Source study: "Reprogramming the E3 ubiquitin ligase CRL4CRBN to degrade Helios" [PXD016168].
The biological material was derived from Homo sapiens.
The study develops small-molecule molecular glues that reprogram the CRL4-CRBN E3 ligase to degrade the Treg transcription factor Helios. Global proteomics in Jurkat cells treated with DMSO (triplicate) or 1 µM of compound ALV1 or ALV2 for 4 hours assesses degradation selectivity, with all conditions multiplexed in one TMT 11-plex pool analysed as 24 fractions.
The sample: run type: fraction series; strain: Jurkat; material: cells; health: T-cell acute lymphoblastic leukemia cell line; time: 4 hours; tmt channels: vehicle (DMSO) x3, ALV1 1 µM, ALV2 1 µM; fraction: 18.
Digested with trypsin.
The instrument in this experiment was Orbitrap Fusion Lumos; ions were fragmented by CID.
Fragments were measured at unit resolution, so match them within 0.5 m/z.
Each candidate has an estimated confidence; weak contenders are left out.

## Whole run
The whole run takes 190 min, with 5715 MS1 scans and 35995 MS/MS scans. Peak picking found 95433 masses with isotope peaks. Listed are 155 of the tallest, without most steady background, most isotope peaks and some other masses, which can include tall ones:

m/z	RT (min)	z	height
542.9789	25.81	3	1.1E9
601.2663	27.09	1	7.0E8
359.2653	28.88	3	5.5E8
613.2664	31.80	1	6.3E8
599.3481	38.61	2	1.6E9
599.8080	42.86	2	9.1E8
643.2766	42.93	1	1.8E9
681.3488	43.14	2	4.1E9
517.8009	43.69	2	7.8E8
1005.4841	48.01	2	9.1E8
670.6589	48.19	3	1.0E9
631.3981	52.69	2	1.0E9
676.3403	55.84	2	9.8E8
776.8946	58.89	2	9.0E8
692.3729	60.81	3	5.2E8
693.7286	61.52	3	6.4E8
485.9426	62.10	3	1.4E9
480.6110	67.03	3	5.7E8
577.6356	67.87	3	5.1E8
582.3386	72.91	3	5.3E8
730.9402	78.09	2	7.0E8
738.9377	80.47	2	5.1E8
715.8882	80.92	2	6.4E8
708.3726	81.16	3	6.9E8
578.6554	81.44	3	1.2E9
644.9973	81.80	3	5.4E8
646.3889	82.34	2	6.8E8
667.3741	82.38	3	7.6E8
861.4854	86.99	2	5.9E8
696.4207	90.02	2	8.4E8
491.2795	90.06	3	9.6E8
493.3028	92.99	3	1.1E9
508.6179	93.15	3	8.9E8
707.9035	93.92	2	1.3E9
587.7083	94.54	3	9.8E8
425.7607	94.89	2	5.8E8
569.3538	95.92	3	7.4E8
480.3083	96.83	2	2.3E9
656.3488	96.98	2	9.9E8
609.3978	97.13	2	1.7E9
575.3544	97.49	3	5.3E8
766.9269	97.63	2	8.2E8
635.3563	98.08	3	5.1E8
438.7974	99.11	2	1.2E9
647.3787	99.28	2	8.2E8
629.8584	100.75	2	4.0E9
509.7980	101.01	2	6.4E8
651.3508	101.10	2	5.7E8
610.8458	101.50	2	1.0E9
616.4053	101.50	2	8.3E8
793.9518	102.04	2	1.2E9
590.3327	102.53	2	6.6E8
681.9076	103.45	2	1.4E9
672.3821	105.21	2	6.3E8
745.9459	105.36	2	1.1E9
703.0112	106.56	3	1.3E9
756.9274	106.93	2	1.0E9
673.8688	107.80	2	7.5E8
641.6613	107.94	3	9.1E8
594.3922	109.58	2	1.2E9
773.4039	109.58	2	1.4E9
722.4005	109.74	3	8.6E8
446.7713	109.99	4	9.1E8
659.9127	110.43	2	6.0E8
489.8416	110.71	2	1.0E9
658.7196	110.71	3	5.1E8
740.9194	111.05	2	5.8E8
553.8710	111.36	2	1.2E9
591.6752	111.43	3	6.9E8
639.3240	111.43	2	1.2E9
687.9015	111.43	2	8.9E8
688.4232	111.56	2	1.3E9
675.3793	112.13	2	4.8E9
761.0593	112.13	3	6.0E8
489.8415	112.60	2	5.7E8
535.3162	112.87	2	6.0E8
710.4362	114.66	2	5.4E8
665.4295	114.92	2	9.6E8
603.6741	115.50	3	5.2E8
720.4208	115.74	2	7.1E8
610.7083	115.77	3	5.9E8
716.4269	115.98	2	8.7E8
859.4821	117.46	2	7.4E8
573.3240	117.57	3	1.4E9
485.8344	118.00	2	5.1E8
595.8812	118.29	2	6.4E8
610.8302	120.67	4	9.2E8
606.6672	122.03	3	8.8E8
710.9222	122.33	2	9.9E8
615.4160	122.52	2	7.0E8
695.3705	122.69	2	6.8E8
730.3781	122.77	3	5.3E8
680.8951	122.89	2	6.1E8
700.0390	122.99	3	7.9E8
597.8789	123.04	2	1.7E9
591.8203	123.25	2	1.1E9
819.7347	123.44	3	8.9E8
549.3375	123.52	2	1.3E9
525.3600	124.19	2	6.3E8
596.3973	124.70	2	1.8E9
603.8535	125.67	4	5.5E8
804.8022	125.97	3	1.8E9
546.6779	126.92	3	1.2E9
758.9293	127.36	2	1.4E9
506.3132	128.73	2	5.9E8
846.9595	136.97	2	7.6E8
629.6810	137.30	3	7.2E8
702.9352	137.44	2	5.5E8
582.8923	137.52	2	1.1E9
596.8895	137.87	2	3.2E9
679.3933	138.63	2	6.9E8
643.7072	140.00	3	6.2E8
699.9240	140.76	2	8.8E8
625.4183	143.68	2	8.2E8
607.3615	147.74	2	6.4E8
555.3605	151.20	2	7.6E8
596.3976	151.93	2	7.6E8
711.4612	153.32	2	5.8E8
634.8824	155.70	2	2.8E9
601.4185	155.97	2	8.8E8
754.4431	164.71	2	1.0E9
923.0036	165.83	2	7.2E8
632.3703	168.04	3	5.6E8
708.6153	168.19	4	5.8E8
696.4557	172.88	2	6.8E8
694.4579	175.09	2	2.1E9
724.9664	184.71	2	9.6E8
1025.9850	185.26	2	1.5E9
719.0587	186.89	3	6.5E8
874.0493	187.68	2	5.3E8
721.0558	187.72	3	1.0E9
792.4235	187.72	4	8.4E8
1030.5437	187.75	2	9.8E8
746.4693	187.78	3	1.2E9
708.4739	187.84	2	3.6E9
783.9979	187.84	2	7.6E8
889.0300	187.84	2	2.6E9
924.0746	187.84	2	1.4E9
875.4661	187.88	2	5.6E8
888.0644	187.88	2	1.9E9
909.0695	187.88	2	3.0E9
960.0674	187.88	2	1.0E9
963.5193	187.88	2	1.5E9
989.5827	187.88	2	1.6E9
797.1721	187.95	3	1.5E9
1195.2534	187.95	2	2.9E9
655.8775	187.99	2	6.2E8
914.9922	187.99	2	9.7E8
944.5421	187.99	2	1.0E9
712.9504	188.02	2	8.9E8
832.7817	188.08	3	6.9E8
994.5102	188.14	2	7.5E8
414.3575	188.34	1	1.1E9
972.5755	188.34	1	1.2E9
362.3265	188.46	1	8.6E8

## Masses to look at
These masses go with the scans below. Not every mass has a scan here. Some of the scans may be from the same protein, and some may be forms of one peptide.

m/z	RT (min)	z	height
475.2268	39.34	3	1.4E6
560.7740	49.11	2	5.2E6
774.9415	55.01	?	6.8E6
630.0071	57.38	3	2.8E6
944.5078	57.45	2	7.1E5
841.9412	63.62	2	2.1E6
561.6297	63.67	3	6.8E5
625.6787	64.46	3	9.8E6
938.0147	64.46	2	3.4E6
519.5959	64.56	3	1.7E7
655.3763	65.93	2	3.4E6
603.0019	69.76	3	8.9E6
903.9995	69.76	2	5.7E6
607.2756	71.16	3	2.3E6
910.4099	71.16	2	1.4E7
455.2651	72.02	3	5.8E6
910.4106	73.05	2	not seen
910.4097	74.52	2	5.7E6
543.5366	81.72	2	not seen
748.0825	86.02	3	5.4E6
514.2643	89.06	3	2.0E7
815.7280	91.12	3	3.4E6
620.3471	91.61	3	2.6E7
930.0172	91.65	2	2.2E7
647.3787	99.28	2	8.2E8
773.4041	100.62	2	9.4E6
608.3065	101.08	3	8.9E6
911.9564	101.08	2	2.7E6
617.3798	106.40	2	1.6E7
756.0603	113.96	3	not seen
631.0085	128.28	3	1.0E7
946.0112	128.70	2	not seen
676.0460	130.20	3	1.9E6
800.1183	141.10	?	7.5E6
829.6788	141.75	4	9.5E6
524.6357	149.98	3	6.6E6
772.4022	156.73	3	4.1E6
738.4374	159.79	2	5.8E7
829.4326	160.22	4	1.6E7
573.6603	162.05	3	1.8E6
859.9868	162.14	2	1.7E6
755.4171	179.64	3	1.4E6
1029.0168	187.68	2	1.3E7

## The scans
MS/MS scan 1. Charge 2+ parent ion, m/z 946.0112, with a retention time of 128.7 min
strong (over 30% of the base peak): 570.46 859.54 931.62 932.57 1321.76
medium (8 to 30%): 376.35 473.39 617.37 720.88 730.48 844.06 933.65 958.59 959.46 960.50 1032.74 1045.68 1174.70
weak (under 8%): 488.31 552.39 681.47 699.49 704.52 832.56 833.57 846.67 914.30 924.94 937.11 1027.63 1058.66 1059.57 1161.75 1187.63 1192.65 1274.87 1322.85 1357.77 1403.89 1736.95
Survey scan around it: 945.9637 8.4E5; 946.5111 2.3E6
Annotated peaks: 376.35: y1 +K[TMT6plex], 473.39: y2 +P, 570.46: y3 +P, 699.49: y4 +E, 846.67: y5 +F, 933.65: y6 +S, 1032.74: y7 +V, 1161.75: y8 +E, 1274.87: y9 +L, 1403.89: y10 +E, 488.31: b2 +[TMT6plex]-EE, 617.37: b3 +E, 730.48: b4 +L, 859.54: b5 +E, 958.59: b6 +V, 1045.68: b7 +S, 1192.65: b8 +F, 1321.76: b9 +E, 552.39: y3-H2O, 681.47: y4-H2O, 1027.63: b7-H2O, 1174.70: b8-H2O, 937.11: p-H2O++, 1322.85: b9 isotope
Potential peptides:
1. [TMT6plex]-EEELEVSFEPPK[TMT6plex] 99%

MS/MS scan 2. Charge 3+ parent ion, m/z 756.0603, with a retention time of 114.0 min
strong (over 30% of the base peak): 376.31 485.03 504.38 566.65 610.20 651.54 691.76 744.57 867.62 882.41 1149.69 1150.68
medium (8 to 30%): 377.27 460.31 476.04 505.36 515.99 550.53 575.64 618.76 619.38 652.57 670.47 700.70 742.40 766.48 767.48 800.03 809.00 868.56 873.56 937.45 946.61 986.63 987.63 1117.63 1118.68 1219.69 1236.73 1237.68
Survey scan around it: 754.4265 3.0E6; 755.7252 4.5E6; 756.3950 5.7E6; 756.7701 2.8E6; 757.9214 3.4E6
Annotated peaks: 376.31: y1 +K[TMT6plex], 504.38: y2 +Q, 651.54: y3 +F, 766.48: y4 +D, 867.62: y5 +T, 515.99: y6++ +Y, 1117.63: y7 +S, 691.76: y9++ +TY, 460.31: b2 +[TMT6plex]-TE, 670.47: b4 +PI, 986.63: b7 +NTT, 1149.69: b8 +Y, 575.64: b8++, 1236.73: b9 +S, 618.76: b9++, 700.70: b10++ +Y, 882.41: b13++ +TDF, 550.53: y7-H2O++, 485.03: b7-H2O++, 566.65: b8-H2O++, 1219.69: b9-NH3, 377.27: y1 isotope, 505.36: y2 isotope, 652.57: y3 isotope, 987.63: b7 isotope, 1118.68: y7 isotope
Potential peptides:
1. [TMT6plex]-TEPINTTYSYTDFQK[TMT6plex] 99%

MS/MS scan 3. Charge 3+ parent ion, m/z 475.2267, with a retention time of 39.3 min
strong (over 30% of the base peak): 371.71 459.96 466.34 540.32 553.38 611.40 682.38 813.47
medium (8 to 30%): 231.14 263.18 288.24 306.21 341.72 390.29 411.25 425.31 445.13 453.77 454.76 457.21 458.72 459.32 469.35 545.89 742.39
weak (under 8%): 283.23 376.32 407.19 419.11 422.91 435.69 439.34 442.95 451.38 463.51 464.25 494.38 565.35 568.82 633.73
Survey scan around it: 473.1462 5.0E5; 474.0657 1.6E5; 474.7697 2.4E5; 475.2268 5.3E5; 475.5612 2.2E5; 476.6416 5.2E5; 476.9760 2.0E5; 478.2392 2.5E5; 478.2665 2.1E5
Annotated peaks: 288.24: y2 +LR, 425.31: y3 +H, 540.32: y4 +S[Formyl], 611.40: y5 +A, 306.21: y5++, 742.39: y6 +M, 371.71: y6++, 390.29: b1 +[TMT6plex]-C[Carbamidomethyl], 553.38: b2 +Y, 682.38: b3 +E, 341.72: b3++, 813.47: b4 +M, 442.95: b5++ +A, 568.82: b7++ +S[Formyl]H, 469.35: p-H2O+++
Potential peptides:
1. [TMT6plex]-C[Carbamidomethyl]YEMAS[Formyl]HLR 90%

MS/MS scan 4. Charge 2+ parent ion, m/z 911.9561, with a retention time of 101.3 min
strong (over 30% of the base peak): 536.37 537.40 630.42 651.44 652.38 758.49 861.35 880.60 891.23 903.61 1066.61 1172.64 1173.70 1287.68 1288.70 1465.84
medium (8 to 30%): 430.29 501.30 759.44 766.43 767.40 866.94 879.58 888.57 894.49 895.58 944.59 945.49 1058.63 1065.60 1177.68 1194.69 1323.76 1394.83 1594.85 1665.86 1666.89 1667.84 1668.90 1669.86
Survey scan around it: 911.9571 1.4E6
Annotated peaks: 536.37: y2 +C[Carbamidomethyl]K[TMT6plex], 651.44: y3 +D, 766.43: y4 +D, 879.58: y5 +L, 1065.60: y6 +W, 430.29: b2 +[TMT6plex]-EA, 501.30: b3 +A, 630.42: b4 +E, 758.49: b5 +Q, 944.59: b6 +W, 1172.64: b8 +LD, 1287.68: b9 +D, 537.40: y2 isotope, 759.44: b5 isotope, 767.40: y4 isotope
Potential peptides:
1. [TMT6plex]-EAAEQWLDDC[Carbamidomethyl]K[TMT6plex] 99%

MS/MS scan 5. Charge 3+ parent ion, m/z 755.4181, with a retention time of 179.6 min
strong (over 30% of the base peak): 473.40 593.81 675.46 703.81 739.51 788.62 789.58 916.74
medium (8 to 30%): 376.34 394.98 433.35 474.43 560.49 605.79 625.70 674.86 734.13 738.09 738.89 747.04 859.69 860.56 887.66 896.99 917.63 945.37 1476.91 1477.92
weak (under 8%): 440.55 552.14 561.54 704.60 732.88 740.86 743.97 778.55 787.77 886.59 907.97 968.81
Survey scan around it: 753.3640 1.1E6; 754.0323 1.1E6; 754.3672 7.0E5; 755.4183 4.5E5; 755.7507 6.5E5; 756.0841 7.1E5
Annotated peaks: 376.34: y1 +K[TMT6plex], 473.40: y2 +P, 560.49: y3 +S, 788.62: y5 +PM, 394.98: y5++, 859.69: y6 +A, 916.74: y7 +G, 886.59: b7, 625.70: b10++ +SFE, 674.86: b11++ +V, 703.81: b12++ +G, 1476.91: b13 +A, 738.89: b13++, 787.77: b14++ +P, 945.37: b17++ +MSP, 552.14: b9-H2O++, 778.55: b14-H2O++, 887.66: b16-H2O++, 474.43: y2 isotope, 789.58: y5 isotope, 917.63: y7 isotope
Potential peptides:
1. [TMT6plex]-GSALSQLSFEVGAPMSPK[TMT6plex] 90%

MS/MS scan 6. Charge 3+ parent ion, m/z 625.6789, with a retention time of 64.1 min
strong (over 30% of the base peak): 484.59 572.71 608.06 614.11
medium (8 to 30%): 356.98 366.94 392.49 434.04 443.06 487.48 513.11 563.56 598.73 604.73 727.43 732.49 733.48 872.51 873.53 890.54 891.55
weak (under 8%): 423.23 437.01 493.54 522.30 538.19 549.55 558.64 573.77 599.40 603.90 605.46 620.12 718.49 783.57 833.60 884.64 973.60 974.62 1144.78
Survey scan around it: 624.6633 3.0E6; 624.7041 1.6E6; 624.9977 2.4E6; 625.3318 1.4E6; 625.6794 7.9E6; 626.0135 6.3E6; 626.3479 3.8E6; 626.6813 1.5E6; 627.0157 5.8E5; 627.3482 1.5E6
Annotated peaks: 423.23: y3 +TM[Oxidation]R, 522.30: y4 +V, 732.49: y6 +PL, 366.94: y6++, 833.60: y7 +T, 890.54: y8 +G, 356.98: b5++, 783.57: b6 +A, 392.49: b6++, 884.64: b7 +T, 443.06: b7++, 493.54: b8++ +T, 572.71: b10++ +GT, 872.51: y8-H2O, 437.01: y8-H2O++, 973.60: y9-H2O, 974.62: y9-NH3, 484.59: b8-H2O++, 513.11: b9-H2O++, 563.56: b10-H2O++, 487.48: b3 or y9-H2O++
Potential peptides:
1. [TMT6plex]-VTGPQATTGTPLVTM[Oxidation]R 99%

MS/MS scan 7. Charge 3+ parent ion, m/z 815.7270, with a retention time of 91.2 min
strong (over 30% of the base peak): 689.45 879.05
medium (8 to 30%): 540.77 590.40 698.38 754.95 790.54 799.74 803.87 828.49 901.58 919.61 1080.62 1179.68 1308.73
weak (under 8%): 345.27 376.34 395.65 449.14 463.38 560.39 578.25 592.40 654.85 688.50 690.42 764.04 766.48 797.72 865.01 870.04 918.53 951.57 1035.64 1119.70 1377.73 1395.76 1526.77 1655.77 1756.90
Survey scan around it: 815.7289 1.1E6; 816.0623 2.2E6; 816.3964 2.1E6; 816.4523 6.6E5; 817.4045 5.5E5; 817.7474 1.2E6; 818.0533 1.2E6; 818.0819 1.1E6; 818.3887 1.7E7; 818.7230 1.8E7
Annotated peaks: 376.34: y1 +K[TMT6plex], 463.38: y2 +S, 592.40: y3 +E, 689.45: y4 +P, 345.27: y4++, 790.54: y5 +T, 919.61: y6 +E, 766.48: b4, 951.57: b6 +GQ, 1080.62: b7 +E, 540.77: b7++, 1179.68: b8 +V, 590.40: b8++, 1308.73: b9 +E, 654.85: b9++, 1395.76: b10 +S, 698.38: b10++, 1526.77: b11 +M, 764.04: b11++, 1655.77: b12 +E, 828.49: b12++, 1756.90: b13 +T, 879.05: b13++, 1035.64: b16++ +PES, 901.58: y6-H2O, 1119.70: y8-H2O, 560.39: y8-H2O++, 1377.73: b10-H2O, 754.95: b11-H2O++, 870.04: b13-H2O++, 918.53: b14-H2O++, 690.42: y4 isotope
Potential peptides:
1. [TMT6plex]-VNC[Carbamidomethyl]YGQEVESMETPESK[TMT6plex] 99%

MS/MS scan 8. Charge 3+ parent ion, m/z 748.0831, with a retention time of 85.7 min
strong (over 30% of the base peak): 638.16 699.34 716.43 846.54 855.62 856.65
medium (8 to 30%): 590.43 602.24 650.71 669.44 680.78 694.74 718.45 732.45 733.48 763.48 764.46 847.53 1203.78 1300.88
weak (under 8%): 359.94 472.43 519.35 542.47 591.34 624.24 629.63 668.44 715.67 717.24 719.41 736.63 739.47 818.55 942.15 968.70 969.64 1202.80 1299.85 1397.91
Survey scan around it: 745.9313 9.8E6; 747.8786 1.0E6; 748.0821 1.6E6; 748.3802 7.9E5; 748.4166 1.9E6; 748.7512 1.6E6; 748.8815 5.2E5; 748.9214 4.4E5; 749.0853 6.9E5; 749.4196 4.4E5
Annotated peaks: 855.62: y8, 968.70: y9 +I, 1202.80: y11 +PH, 602.24: y11++, 1299.85: y12 +P, 650.71: y12++, 699.34: y13++ +P, 519.35: b3 +[TMT6plex]-MSA, 590.43: b4 +A, 718.45: b5 +Q, 846.54: b6 +Q, 472.43: b7++ +P, 638.16: b10++ +PPH, 694.74: b11++ +I, 591.34: b4 isotope, 719.41: b5 isotope, 847.53: b6 isotope, 969.64: y9 isotope
Potential peptides:
1. [TMT6plex]-MSAAQQPPPHIPVQVVGTR 99%

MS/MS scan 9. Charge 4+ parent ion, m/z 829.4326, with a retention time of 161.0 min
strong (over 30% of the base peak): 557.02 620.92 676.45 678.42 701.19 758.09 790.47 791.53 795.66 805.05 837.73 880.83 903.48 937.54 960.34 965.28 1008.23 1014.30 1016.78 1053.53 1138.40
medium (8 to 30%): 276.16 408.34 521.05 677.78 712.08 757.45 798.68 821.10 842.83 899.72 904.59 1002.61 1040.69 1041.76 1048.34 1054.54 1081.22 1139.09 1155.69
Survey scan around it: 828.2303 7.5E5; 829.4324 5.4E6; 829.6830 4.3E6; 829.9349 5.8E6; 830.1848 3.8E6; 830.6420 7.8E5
Annotated peaks: 276.16: y2 +TR, 676.45: y6, 790.47: y7 +N, 903.48: y8 +L, 1040.69: y9 +H, 521.05: y9++, 1155.69: y10 +D, 408.34: b3++ +[TMT6plex]-EVK[TMT6plex], 557.02: b6++ +PTV, 620.92: b7++ +Q, 701.19: b8++ +C[Carbamidomethyl], 757.45: b9++ +I, 837.73: b10++ +C[Carbamidomethyl], 960.34: b12++ +MN, 1016.78: b13++ +L, 1138.40: b15++ +QD, 805.05: b16+++ +H, 842.83: b17+++ +L, 880.83: b18+++ +N, 899.72: b19+++ +G, 937.54: b20+++ +L, 1014.30: b22+++ +TE, 798.68: b3-NH3, 791.53: y7 isotope, 904.59: y8 isotope
Potential peptides:
1. [TMT6plex]-EVK[TMT6plex]PTVQC[Carbamidomethyl]IC[Carbamidomethyl]MNLQDHLNGLTETR 99%

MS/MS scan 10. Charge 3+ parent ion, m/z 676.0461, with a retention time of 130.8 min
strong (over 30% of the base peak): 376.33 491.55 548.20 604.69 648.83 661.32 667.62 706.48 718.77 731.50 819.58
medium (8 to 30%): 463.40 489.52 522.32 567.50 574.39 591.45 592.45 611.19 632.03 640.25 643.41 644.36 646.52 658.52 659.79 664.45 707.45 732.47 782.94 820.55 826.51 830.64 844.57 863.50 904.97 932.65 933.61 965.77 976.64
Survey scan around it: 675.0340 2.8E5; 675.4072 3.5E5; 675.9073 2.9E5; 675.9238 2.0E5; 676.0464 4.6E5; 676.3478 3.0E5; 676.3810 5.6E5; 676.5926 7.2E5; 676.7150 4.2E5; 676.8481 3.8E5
Annotated peaks: 376.33: y1 +K[TMT6plex], 463.40: y2 +S, 591.45: y3 +Q, 706.48: y4 +D, 819.58: y5 +L, 932.65: y6 +L, 648.83: y9++ +LHL, 731.50: b5, 844.57: b6 +L, 491.55: b7++ +H, 548.20: b8++ +L, 604.69: b9++ +L, 661.32: b10++ +L, 718.77: b11++ +D, 574.39: y3-NH3, 592.45: y3 isotope, 707.45: y4 isotope, 732.47: b5 isotope, 820.55: y5 isotope, 933.61: y6 isotope
Potential peptides:
1. [TMT6plex]-DPSSDLHLLLDQSK[TMT6plex] 99%

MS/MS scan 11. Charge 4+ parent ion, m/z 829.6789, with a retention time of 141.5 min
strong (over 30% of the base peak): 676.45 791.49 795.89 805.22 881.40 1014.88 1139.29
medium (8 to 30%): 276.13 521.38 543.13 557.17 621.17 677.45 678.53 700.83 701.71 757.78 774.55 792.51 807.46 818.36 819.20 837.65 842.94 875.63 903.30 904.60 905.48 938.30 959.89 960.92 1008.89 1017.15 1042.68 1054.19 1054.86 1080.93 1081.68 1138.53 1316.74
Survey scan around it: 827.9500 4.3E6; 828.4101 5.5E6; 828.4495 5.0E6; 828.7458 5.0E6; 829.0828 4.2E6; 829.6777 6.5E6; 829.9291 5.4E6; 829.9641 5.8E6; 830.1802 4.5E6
Relative to scan 9, this peptide measures about 0.99 Da heavier. Recurring here: that scan's b8++, b9++, b10++, b12++, b16+++, y2, y6 and y9++.
Annotated peaks: 276.13: y2 +TR, 676.45: y6, 791.49: y7 +N[Deamidated], 904.60: y8 +L, 521.38: y9++ +H, 557.17: b6++, 621.17: b7++ +Q, 700.83: b8++ +C[Carbamidomethyl], 757.78: b9++ +I, 837.65: b10++ +C[Carbamidomethyl], 903.30: b11++ +M, 959.89: b12++ +N, 1080.93: b14++ +LQ, 805.22: b16+++ +DH, 1138.53: b15++ or y10-H2O, 677.45: y6 isotope, 792.51: y7 isotope, 905.48: y8 isotope
Potential peptides:
1. [TMT6plex]-EVK[TMT6plex]PTVQC[Carbamidomethyl]IC[Carbamidomethyl]MNLQDHLN[Deamidated]GLTETR 95%

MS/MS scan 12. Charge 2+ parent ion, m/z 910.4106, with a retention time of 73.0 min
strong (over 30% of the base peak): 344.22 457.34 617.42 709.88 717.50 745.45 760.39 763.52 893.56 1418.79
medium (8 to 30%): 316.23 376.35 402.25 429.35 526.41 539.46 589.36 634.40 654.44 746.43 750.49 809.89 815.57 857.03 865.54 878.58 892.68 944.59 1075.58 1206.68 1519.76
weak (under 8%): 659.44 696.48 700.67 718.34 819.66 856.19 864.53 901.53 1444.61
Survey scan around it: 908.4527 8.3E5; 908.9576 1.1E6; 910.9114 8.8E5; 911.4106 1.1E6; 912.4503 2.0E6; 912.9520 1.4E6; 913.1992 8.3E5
Annotated peaks: 376.35: y1 +K[TMT6plex], 539.46: y2 +Y, 815.57: y4 +EM[Oxidation], 944.59: y5 +E, 1075.58: y6 +M, 1206.68: y7 +M, 1418.79: y9 +PD, 709.88: y9++, 1519.76: y10 +T, 760.39: y10++, 809.89: y11++ +V, 402.25: b4, 745.45: b7 +PDM, 1444.61: b12, 901.53: p-H2O++, 746.43: b7 isotope
Potential peptides:
1. NSVTPDMMEEM[Oxidation]YK[TMT6plex] 98%

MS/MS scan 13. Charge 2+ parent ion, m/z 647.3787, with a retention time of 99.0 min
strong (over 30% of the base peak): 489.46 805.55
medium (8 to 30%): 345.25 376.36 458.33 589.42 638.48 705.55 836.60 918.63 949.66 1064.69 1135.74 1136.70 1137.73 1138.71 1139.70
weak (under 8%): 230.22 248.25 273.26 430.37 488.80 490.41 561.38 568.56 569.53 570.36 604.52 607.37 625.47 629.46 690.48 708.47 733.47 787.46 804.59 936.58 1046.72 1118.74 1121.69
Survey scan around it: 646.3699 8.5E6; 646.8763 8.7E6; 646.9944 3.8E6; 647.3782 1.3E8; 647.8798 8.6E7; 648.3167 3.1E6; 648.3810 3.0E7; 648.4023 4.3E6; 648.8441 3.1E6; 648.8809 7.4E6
Annotated peaks: 376.36: y1 +K[TMT6plex], 489.46: y2 +L, 604.52: y3 +D, 705.55: y4 +T, 836.60: y5 +M, 949.66: y6 +L, 345.25: b1 +[TMT6plex]-D, 458.33: b2 +L, 589.42: b3 +M, 690.48: b4 +T, 805.55: b5 +D, 918.63: b6 +L, 787.46: b5-H2O, 430.37: a2, 561.38: a3, 638.48: p-H2O++, 490.41: y2 isotope
Potential peptides:
1. [TMT6plex]-DLMTDLK[TMT6plex] 99%

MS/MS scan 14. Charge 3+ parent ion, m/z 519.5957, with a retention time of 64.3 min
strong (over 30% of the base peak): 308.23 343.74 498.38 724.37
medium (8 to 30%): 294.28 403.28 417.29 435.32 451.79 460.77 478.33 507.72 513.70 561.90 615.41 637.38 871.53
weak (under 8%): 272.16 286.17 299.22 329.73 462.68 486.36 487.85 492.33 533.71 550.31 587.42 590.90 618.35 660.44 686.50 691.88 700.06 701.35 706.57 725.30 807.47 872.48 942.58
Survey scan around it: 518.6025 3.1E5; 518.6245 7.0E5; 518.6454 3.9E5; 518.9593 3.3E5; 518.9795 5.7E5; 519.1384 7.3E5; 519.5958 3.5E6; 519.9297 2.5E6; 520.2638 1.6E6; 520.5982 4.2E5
Annotated peaks: 435.32: y3 +LM[Oxidation]R, 550.31: y4 +D, 637.38: y5 +S, 724.37: y6 +S, 871.53: y7 +F, 942.58: y8 +A, 590.90: y10++ +TH, 478.33: b2 +[TMT6plex]-FT, 615.41: b3 +H, 308.23: b3++, 686.50: b4 +A, 343.74: b4++, 460.77: b6++ +FS, 561.90: b8++ +SD, 618.35: b9++ +L, 691.88: b10++ +M[Oxidation], 451.79: b6-H2O++, 587.42: a3, 417.29: b5++ or y3-H2O, 513.70: p-H2O+++, 725.30: y6 isotope, 872.48: y7 isotope
Potential peptides:
1. [TMT6plex]-FTHAFSSDLM[Oxidation]R 99%

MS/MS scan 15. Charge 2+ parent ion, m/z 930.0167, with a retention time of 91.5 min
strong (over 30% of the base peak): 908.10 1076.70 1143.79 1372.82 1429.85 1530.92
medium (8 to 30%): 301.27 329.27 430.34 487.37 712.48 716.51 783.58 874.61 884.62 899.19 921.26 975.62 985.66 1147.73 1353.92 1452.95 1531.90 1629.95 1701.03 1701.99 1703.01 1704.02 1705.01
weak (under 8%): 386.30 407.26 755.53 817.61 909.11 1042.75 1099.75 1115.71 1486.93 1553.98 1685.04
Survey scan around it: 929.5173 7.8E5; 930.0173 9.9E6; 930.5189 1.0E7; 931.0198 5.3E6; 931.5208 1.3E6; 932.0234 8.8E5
Compared with scan 6, this peptide measures about 16.00 Da lighter. Recurring here: scan 6's b6 and b7. Moved by the same mass: scan 6's y3 to 407.26, y6 to 716.51, y7 to 817.61, y8 to 874.61.
Annotated peaks: 407.26: y3 +TMR, 716.51: y6 +PLV, 817.61: y7 +T, 874.61: y8 +G, 975.62: y9 +T, 1076.70: y10 +T, 1147.73: y11 +A, 1372.82: y13 +PQ, 1429.85: y14 +G, 1530.92: y15 +T, 329.27: b1 +[TMT6plex]-V, 430.34: b2 +T, 487.37: b3 +G, 712.48: b5 +PQ, 783.58: b6 +A, 884.62: b7 +T, 985.66: b8 +T, 1042.75: b9 +G, 1143.79: b10 +T, 1353.92: b12 +PL, 1452.95: b13 +V, 1553.98: b14 +T, 1685.04: b15 +M, 301.27: a1, 755.53: a6, 1115.71: a10, 921.26: p-H2O++, 1531.90: y15 isotope
Potential peptides:
1. [TMT6plex]-VTGPQATTGTPLVTMR 99%

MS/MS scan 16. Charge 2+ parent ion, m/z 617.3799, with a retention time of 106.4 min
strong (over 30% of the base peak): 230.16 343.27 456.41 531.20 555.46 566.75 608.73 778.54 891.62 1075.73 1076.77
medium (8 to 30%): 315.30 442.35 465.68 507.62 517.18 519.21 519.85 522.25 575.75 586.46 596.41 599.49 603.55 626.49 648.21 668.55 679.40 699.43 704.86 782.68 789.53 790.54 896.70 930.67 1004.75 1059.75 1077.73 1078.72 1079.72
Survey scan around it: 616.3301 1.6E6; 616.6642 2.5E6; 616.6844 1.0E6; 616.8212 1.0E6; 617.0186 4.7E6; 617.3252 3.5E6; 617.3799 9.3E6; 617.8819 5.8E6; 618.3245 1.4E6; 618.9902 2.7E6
Annotated peaks: 679.40: y6, 778.54: y7 +V, 891.62: y8 +L, 343.27: b1 +[TMT6plex]-I, 456.41: b2 +L, 555.46: b3 +V, 668.55: b4 +L, 782.68: b5 +N, 896.70: b7 +GG, 1059.75: b8 +Y, 315.30: a1, 608.73: p-H2O++
Potential peptides:
1. [TMT6plex]-ILVLNGGYR 99%

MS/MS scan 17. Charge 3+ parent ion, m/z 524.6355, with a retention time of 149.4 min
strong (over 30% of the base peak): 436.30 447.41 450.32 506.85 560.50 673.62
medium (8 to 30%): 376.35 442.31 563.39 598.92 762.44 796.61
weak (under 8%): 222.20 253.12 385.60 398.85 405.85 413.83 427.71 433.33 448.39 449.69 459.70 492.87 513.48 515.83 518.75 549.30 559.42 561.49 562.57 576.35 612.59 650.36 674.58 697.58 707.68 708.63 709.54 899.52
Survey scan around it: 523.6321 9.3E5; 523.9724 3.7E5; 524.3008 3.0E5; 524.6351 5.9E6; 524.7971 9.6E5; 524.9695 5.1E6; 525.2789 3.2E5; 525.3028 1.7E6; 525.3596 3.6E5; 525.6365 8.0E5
Annotated peaks: 376.35: y1 +K[TMT6plex], 447.41: y2 +A, 560.50: y3 +L, 673.62: y4 +L, 405.85: y5++ +H, 576.35: b2 +[TMT6plex]-WC[Carbamidomethyl], 762.44: b3 +W, 899.52: b4 +H, 450.32: b4++, 506.85: b5++ +L, 563.39: b6++ +L, 598.92: b7++ +A, 448.39: y2 isotope, 561.49: y3 isotope, 674.58: y4 isotope
Potential peptides:
1. [TMT6plex]-WC[Carbamidomethyl]WHLLAK[TMT6plex] 99%

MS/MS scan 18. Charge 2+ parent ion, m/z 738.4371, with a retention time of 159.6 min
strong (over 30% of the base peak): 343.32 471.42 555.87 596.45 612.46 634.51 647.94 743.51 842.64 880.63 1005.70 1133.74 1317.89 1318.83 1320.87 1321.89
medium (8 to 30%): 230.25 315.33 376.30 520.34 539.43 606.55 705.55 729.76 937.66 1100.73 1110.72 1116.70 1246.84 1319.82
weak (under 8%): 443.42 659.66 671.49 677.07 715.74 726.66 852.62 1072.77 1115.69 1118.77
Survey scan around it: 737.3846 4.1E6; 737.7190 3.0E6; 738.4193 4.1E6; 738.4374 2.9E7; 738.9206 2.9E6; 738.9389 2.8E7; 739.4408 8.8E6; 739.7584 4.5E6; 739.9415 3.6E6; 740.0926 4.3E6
Annotated peaks: 376.30: y1 +K[TMT6plex], 539.43: y2 +Y, 596.45: y3 +G, 743.51: y4 +F, 842.64: y5 +V, 1005.70: y6 +Y, 1133.74: y7 +Q, 343.32: b1 +[TMT6plex]-L, 471.42: b2 +Q, 634.51: b3 +Y, 880.63: b5 +VF, 937.66: b6 +G, 1100.73: b7 +Y, 1115.69: y7-H2O, 1116.70: y7-NH3, 715.74: b4-H2O, 315.33: a1, 443.42: a2, 606.55: a3, 705.55: a4, 852.62: a5, 1072.77: a7, 729.76: p-H2O++
Potential peptides:
1. [TMT6plex]-LQYVFGYK[TMT6plex] 99%

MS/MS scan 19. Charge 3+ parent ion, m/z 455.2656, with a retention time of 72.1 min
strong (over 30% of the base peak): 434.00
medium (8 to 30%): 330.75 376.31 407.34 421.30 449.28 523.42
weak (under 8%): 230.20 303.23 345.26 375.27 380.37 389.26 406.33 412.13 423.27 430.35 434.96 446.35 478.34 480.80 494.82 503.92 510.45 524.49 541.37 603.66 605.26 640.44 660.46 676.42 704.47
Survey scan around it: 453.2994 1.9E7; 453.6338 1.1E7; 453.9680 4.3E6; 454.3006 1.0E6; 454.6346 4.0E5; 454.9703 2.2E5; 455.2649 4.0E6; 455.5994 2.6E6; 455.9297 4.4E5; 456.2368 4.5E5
Annotated peaks: 376.31: y1 +K[TMT6plex], 523.42: y2 +F, 660.46: y3 +H, 330.75: y3++, 510.45: y6++ +IM[Oxidation]V, 345.26: b1 +[TMT6plex]-D, 605.26: b3 +IM[Oxidation], 704.47: b4 +V, 421.30: b5++ +H, 494.82: b6++ +F, 449.28: p-H2O+++, 524.49: y2 isotope
Potential peptides:
1. [TMT6plex]-DIM[Oxidation]VHFK[TMT6plex] 99%

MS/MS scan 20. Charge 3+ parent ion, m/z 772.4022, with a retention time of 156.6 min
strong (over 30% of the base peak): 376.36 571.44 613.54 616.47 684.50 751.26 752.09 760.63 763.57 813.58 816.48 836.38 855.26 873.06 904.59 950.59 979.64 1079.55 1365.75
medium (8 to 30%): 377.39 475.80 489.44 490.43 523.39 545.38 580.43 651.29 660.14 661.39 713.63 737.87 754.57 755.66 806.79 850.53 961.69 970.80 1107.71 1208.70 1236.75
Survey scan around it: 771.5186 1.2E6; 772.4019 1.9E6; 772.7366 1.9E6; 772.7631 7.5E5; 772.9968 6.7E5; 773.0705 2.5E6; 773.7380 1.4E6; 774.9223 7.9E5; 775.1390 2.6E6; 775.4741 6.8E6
Annotated peaks: 571.44: y5, 684.50: y6 +L, 813.58: y7 +E, 950.59: y8 +H, 475.80: y8++, 1079.55: y9 +E, 1208.70: y10 +E, 489.44: y12+++ +EQ, 545.38: b3 +[TMT6plex]-MAL, 616.47: b4 +A, 763.57: b5 +F, 979.64: b7 +SE, 490.43: b7++, 1107.71: b8 +Q, 1236.75: b9 +E, 1365.75: b10 +E, 816.48: b12++ +HE, 873.06: b13++ +L, 660.14: y11-H2O++, 850.53: b6 or y14++
Potential peptides:
1. [TMT6plex]-MALAFSEQEEHELPVLSR 99%

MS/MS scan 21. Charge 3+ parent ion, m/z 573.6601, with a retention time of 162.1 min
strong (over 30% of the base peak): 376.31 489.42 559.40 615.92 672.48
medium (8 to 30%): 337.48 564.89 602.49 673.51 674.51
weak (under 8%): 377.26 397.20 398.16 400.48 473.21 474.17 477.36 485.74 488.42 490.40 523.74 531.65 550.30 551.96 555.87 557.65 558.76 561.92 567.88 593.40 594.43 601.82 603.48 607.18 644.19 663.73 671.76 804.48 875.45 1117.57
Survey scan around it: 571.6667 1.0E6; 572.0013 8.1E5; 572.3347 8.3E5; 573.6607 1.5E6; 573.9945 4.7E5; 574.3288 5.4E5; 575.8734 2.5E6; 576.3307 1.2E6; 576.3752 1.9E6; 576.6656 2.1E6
Annotated peaks: 376.31: y1 +K[TMT6plex], 489.42: y2 +L, 602.49: y3 +I, 673.51: y4 +A, 337.48: y4++, 804.48: b4, 875.45: b5 +A, 523.74: b7++ +GN, 1117.57: b8 +A, 559.40: b8++, 615.92: b9++ +I, 672.48: b10++ +L, 377.26: y1 isotope, 490.40: y2 isotope, 603.48: y3 isotope
Potential peptides:
1. [TMT6plex]-WDIC[Carbamidomethyl]AGNAILK[TMT6plex] 99%

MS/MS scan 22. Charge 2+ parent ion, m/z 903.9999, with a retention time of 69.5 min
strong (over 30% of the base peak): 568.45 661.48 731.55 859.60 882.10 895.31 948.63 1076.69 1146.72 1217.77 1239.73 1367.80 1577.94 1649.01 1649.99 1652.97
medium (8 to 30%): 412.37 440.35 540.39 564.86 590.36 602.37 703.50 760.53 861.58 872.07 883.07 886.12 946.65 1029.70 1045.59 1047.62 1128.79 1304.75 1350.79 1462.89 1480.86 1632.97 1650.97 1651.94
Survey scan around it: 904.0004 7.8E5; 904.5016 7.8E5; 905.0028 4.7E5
Annotated peaks: 590.36: y6, 661.48: y7 +A, 760.53: y8 +V, 861.58: y9 +T, 948.63: y10 +S, 1076.69: y11 +Q, 1239.73: y12 +Y, 1367.80: y13 +Q, 1480.86: y14 +L, 440.35: b2 +[TMT6plex]-PL, 568.45: b3 +Q, 731.55: b4 +Y, 859.60: b5 +Q, 946.65: b6 +S, 1047.62: b7 +T, 1146.72: b8 +V, 1217.77: b9 +A, 1304.75: b10 +S, 1462.89: b12 +GT, 1632.97: b14 +VA, 1350.79: y13-NH3, 1029.70: b7-H2O, 1128.79: b8-H2O, 412.37: a2, 540.39: a3, 703.50: a4, 895.31: p-H2O++
Potential peptides:
1. [TMT6plex]-PLQYQSTVASGTVAR 99%

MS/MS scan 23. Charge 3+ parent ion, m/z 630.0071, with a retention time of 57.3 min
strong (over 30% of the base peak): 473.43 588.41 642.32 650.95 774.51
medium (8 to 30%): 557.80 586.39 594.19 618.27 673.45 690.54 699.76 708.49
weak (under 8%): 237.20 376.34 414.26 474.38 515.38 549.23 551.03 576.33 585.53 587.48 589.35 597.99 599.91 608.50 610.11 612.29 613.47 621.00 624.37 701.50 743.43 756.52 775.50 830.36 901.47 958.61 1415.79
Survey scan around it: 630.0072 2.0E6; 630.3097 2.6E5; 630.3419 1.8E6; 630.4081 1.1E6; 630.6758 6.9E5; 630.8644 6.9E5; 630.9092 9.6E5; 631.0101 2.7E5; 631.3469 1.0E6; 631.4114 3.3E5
Annotated peaks: 376.34: y1 +K[TMT6plex], 473.43: y2 +P, 237.20: y2++, 588.41: y3 +D, 701.50: y4 +L, 557.80: y8++, 608.50: y9++ +T, 515.38: b3 +[TMT6plex]-GEV, 586.39: b4 +A, 673.45: b5 +S, 774.51: b6 +T, 958.61: b8 +PS, 594.19: b10++ +DN, 650.95: b11++ +L, 1415.79: b12 +D, 708.49: b12++, 756.52: b6-H2O, 585.53: b10-H2O++, 699.76: b12-H2O++, 624.37: p-H2O+++, 474.38: y2 isotope, 587.48: b4 isotope, 589.35: y3 isotope, 775.50: b6 isotope
Potential peptides:
1. [TMT6plex]-GEVASTPSDNLDPK[TMT6plex] 99%

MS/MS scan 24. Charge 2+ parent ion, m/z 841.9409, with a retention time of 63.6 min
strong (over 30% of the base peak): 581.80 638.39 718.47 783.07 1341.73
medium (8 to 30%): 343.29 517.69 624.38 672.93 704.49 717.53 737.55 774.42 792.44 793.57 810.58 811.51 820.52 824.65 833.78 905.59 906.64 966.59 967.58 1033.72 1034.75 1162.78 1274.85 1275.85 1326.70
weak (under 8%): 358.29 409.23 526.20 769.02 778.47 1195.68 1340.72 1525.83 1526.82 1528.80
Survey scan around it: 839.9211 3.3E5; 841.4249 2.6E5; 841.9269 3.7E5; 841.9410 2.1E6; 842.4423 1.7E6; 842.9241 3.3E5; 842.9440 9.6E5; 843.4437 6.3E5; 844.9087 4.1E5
Annotated peaks: 409.23: y3 +C[Carbamidomethyl]ET, 778.47: y6 +QQI, 1340.72: y11, 343.29: b1 +[TMT6plex]-I, 792.44: b5, 905.59: b6 +I, 1033.72: b7 +Q, 581.80: b8++ +Q, 1274.85: b9 +I, 638.39: b4-NH3, 774.42: b5-H2O, 833.78: p-NH3++
Potential peptides:
1. [TMT6plex]-IPQSHIQQIC[Carbamidomethyl]ET 99%

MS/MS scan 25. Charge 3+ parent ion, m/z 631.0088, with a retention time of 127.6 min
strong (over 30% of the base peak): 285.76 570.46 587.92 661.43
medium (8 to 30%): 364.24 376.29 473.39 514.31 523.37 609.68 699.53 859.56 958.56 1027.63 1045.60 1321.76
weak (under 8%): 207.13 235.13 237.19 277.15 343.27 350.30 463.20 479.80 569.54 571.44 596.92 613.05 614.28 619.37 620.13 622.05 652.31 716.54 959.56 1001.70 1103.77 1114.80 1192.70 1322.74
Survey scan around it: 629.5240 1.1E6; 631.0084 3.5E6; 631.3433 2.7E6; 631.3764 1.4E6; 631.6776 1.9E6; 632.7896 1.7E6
Same neutral mass as scan 1, at another charge. The peaks in common include that scan's b6, b7, b8, b9, y1, y2, y3 and y4.
Annotated peaks: 376.29: y1 +K[TMT6plex], 473.39: y2 +P, 237.19: y2++, 570.46: y3 +P, 285.76: y3++, 699.53: y4 +E, 350.30: y4++, 859.56: b5, 958.56: b6 +V, 479.80: b6++, 1045.60: b7 +S, 523.37: b7++, 1192.70: b8 +F, 596.92: b8++, 1321.76: b9 +E, 661.43: b9++, 1027.63: b7-H2O, 514.31: b7-H2O++, 587.92: b8-H2O++, 652.31: b9-H2O++, 571.44: y3 isotope, 959.56: b6 isotope, 1322.74: b9 isotope
Potential peptides:
1. [TMT6plex]-EEELEVSFEPPK[TMT6plex] 99%

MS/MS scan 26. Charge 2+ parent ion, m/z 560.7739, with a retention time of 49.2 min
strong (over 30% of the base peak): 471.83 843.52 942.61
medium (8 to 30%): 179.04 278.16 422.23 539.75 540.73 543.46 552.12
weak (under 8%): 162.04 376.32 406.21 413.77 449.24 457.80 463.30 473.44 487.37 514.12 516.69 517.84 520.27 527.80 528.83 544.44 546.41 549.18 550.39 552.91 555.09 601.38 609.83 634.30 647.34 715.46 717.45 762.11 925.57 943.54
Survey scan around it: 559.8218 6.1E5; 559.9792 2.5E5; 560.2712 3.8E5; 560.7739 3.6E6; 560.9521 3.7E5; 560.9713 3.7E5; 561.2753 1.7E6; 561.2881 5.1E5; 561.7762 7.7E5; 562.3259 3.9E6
Annotated peaks: 179.04: y1 +C[Carbamidomethyl], 278.16: y2 +V, 406.21: y3 +Q, 520.27: y4 +N, 487.37: b2 +[TMT6plex]-AW, 601.38: b3 +N, 715.46: b4 +N, 843.52: b5 +Q, 942.61: b6 +V, 925.57: b6-NH3, 552.12: p-H2O++, 943.54: b6 isotope
Potential peptides:
1. [TMT6plex]-AWNNQVC[Carbamidomethyl] 99%

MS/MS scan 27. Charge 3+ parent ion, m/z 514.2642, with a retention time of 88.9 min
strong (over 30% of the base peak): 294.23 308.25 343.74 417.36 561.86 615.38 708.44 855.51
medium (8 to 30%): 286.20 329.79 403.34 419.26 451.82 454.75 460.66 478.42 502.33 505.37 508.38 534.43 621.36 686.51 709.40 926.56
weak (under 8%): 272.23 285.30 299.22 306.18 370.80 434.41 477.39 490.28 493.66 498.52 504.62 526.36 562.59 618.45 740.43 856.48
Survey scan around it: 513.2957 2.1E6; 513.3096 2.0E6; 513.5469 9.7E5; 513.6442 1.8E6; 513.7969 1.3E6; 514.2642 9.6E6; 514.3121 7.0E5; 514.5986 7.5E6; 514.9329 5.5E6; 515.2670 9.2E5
Against scan 14, this peptide measures about 15.99 Da lighter. The peaks in common include that scan's b2, b3, b3++, b4, b4++, b6++, b8++ and b9++. Shifted by that mass: scan 14's y3 to 419.26, y4 to 534.43, y5 to 621.36, y6 to 708.44, y7 to 855.51.
Annotated peaks: 306.18: y2 +MR, 419.26: y3 +L, 534.43: y4 +D, 621.36: y5 +S, 708.44: y6 +S, 855.51: y7 +F, 926.56: y8 +A, 478.42: b2 +[TMT6plex]-FT, 615.38: b3 +H, 308.25: b3++, 686.51: b4 +A, 343.74: b4++, 417.36: b5++ +F, 460.66: b6++ +S, 504.62: b7++ +S, 561.86: b8++ +D, 618.45: b9++ +L, 451.82: b6-H2O++, 508.38: p-H2O+++, 709.40: y6 isotope, 856.48: y7 isotope
Potential peptides:
1. [TMT6plex]-FTHAFSSDLMR 99%

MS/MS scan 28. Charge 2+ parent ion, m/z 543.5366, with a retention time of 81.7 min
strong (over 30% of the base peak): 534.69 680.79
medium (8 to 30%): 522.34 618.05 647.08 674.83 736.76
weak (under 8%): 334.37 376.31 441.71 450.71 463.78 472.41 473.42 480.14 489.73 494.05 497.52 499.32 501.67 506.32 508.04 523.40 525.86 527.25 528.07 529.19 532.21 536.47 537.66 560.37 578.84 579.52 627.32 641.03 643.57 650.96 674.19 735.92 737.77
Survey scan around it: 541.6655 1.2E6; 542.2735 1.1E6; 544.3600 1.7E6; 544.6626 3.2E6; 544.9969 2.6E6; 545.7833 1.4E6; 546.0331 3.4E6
Annotated peaks: none made
Potential peptides: no reliable match

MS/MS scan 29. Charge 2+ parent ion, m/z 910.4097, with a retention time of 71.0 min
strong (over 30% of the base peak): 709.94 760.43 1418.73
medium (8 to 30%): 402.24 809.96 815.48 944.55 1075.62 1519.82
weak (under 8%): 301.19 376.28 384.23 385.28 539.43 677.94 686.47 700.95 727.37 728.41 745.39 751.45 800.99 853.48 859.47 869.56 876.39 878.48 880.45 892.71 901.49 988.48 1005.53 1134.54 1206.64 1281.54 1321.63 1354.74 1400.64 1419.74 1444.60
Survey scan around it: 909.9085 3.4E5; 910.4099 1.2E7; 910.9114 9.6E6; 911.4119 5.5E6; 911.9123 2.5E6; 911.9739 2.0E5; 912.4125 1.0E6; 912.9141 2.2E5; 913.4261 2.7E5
The same precursor as scan 12, but 2 min earlier. Recurring here: that scan's y5, y6, y7, y9, y9++, y10, y10++ and y11++.
Annotated peaks: 376.28: y1 +K[TMT6plex], 539.43: y2 +Y, 686.47: y3 +M[Oxidation], 815.48: y4 +E, 944.55: y5 +E, 1075.62: y6 +M, 1206.64: y7 +M, 1321.63: y8 +D, 1418.73: y9 +P, 709.94: y9++, 1519.82: y10 +T, 760.43: y10++, 809.96: y11++ +V, 853.48: y12++ +S, 301.19: b3 +NSV, 402.24: b4 +T, 745.39: b7 +PDM, 876.39: b8 +M, 1005.53: b9 +E, 1134.54: b10 +E, 1281.54: b11 +M[Oxidation], 1444.60: b12 +Y, 1400.64: y9-H2O, 700.95: y9-H2O++, 751.45: y10-H2O++, 800.99: y11-H2O++, 384.23: b4-H2O, 727.37: b7-H2O, 728.41: b7-NH3, 859.47: b8-NH3, 988.48: b9-NH3, 901.49: p-H2O++, 1419.74: y9 isotope
Potential peptides:
1. NSVTPDMMEEM[Oxidation]YK[TMT6plex] 99%

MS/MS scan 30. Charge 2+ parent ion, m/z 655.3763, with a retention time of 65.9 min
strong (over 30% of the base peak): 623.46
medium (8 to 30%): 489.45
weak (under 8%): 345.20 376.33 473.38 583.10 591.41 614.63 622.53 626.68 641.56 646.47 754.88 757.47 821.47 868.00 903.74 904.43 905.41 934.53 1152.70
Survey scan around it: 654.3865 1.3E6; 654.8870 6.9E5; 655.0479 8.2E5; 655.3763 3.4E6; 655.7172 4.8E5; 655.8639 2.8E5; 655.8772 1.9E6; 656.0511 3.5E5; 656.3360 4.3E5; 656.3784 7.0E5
Against scan 13, the neutral mass is about 16.00 Da heavier. The peaks in common include scan 13's b1, y1 and y2. Shifted by that mass: that scan's b5 to 821.47, b6 to 934.53.
Annotated peaks: 376.33: y1 +K[TMT6plex], 489.45: y2 +L, 345.20: b1 +[TMT6plex]-D, 821.47: b5, 934.53: b6 +L, 646.47: p-H2O++
Potential peptides:
1. [TMT6plex]-DLM[Oxidation]TDLK[TMT6plex] 90%

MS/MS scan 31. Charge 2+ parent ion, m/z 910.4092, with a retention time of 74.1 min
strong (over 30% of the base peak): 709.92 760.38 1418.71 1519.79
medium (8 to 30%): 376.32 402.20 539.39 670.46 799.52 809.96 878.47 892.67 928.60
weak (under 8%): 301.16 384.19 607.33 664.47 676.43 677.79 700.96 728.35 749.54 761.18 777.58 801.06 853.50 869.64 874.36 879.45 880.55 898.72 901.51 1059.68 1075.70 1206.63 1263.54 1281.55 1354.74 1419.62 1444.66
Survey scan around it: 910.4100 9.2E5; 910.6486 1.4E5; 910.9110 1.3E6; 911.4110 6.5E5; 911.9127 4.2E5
The same precursor as scan 29, but 3 min later. A modification may sit on another residue here, which would move the fragments between the two sites. Shared peaks include scan 29's y6, y7, y9, y9++, y10, y10++, y11++ and y12++.
Annotated peaks: 376.32: y1 +K[TMT6plex], 539.39: y2 +Y, 670.46: y3 +M, 799.52: y4 +E, 928.60: y5 +E, 1075.70: y6 +M[Oxidation], 1206.63: y7 +M, 1418.71: y9 +PD, 709.92: y9++, 1519.79: y10 +T, 760.38: y10++, 809.96: y11++ +V, 853.50: y12++ +S, 301.16: b3 +NSV, 402.20: b4 +T, 1281.55: b11, 1444.66: b12 +Y, 700.96: y9-H2O++, 801.06: y11-H2O++, 384.19: b4-H2O, 728.35: b7-NH3, 874.36: b8-H2O, 1263.54: b11-H2O, 901.51: p-H2O++, 1419.62: y9 isotope
Potential peptides:
1. NSVTPDMM[Oxidation]EEMYK[TMT6plex] 50%
2. NSVTPDM[Oxidation]MEEMYK[TMT6plex] 50%
Same sequence; the site is what is uncertain.

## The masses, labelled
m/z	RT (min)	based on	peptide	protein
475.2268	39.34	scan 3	[TMT6plex]-C[Carbamidomethyl]YEMAS[Formyl]HLR	PFN1
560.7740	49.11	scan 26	[TMT6plex]-AWNNQVC[Carbamidomethyl]	HCFC1
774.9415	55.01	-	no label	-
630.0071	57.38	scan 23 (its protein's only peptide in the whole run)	[TMT6plex]-GEVASTPSDNLDPK[TMT6plex]	RNF8 (rests on one peptide)
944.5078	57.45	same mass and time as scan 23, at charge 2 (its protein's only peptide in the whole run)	[TMT6plex]-GEVASTPSDNLDPK[TMT6plex]	RNF8 (rests on one peptide)
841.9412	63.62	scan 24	[TMT6plex]-IPQSHIQQIC[Carbamidomethyl]ET	LANCL1
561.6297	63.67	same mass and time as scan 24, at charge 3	[TMT6plex]-IPQSHIQQIC[Carbamidomethyl]ET	LANCL1
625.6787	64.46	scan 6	[TMT6plex]-VTGPQATTGTPLVTM[Oxidation]R	HCFC1
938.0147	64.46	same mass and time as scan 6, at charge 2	[TMT6plex]-VTGPQATTGTPLVTM[Oxidation]R	HCFC1
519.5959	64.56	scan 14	[TMT6plex]-FTHAFSSDLM[Oxidation]R	TIGAR
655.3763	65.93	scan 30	[TMT6plex]-DLM[Oxidation]TDLK[TMT6plex]	ANXA6
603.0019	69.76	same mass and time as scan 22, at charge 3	[TMT6plex]-PLQYQSTVASGTVAR	GNL2
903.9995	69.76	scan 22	[TMT6plex]-PLQYQSTVASGTVAR	GNL2
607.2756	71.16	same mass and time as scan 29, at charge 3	NSVTPDMMEEM[Oxidation]YK[TMT6plex]	RPL5
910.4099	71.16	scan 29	NSVTPDMMEEM[Oxidation]YK[TMT6plex]	RPL5
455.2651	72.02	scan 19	[TMT6plex]-DIM[Oxidation]VHFK[TMT6plex]	CUL4A
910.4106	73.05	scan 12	NSVTPDMMEEM[Oxidation]YK[TMT6plex]	RPL5
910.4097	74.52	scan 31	NSVTPDMM[Oxidation]EEMYK[TMT6plex] (site uncertain)	RPL5
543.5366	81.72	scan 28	no label	-
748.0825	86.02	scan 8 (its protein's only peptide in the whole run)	[TMT6plex]-MSAAQQPPPHIPVQVVGTR	PHC1 (rests on one peptide)
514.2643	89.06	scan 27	[TMT6plex]-FTHAFSSDLMR	TIGAR
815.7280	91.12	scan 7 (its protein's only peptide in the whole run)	[TMT6plex]-VNC[Carbamidomethyl]YGQEVESMETPESK[TMT6plex]	ZBTB14 (rests on one peptide)
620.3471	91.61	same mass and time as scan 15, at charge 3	[TMT6plex]-VTGPQATTGTPLVTMR	HCFC1
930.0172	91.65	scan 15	[TMT6plex]-VTGPQATTGTPLVTMR	HCFC1
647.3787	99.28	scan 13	[TMT6plex]-DLMTDLK[TMT6plex]	ANXA6
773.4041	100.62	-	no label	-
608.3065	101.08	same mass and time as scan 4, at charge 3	[TMT6plex]-EAAEQWLDDC[Carbamidomethyl]K[TMT6plex]	FRYL
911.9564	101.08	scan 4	[TMT6plex]-EAAEQWLDDC[Carbamidomethyl]K[TMT6plex]	FRYL
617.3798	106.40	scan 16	[TMT6plex]-ILVLNGGYR	KIN
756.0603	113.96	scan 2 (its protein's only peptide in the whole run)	[TMT6plex]-TEPINTTYSYTDFQK[TMT6plex]	DCAF16 (rests on one peptide)
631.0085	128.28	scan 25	[TMT6plex]-EEELEVSFEPPK[TMT6plex]	OAS2
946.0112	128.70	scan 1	[TMT6plex]-EEELEVSFEPPK[TMT6plex]	OAS2
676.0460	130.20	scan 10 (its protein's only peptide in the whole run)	[TMT6plex]-DPSSDLHLLLDQSK[TMT6plex]	ZNF451 (rests on one peptide)
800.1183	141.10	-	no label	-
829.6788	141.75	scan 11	[TMT6plex]-EVK[TMT6plex]PTVQC[Carbamidomethyl]IC[Carbamidomethyl]MNLQDHLN[Deamidated]GLTETR	TIGAR
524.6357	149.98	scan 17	[TMT6plex]-WC[Carbamidomethyl]WHLLAK[TMT6plex]	OAS2
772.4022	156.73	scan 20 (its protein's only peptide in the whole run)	[TMT6plex]-MALAFSEQEEHELPVLSR	SASH3 (rests on one peptide)
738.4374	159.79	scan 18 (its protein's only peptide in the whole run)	[TMT6plex]-LQYVFGYK[TMT6plex]	NSMCE3 (rests on one peptide)
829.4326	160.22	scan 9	[TMT6plex]-EVK[TMT6plex]PTVQC[Carbamidomethyl]IC[Carbamidomethyl]MNLQDHLNGLTETR	TIGAR
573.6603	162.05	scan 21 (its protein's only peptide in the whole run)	[TMT6plex]-WDIC[Carbamidomethyl]AGNAILK[TMT6plex]	BPNT2 (rests on one peptide)
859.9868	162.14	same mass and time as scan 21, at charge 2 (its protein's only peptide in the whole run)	[TMT6plex]-WDIC[Carbamidomethyl]AGNAILK[TMT6plex]	BPNT2 (rests on one peptide)
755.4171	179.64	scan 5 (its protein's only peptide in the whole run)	[TMT6plex]-GSALSQLSFEVGAPMSPK[TMT6plex]	ZNF462 (rests on one peptide)
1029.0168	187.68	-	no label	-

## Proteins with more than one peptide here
- Scans 1, 17 and 25: 2 peptides of 2'-5'-oligoadenylate synthase 2 (OAS2, P29728). These scans cover residues 447-458 and 651-658 of its 719 residues.
- Scans 6, 15 and 26: 2 peptides of Host cell factor 1 (HCFC1, P51610). These scans cover residues 346-352 and 489-504 of its 2035 residues.
- Scans 9, 11, 14 and 27: 2 peptides of Fructose-2,6-bisphosphatase TIGAR (TIGAR, Q9NQ88). These scans cover residues 51-61 and 247-270 of its 270 residues.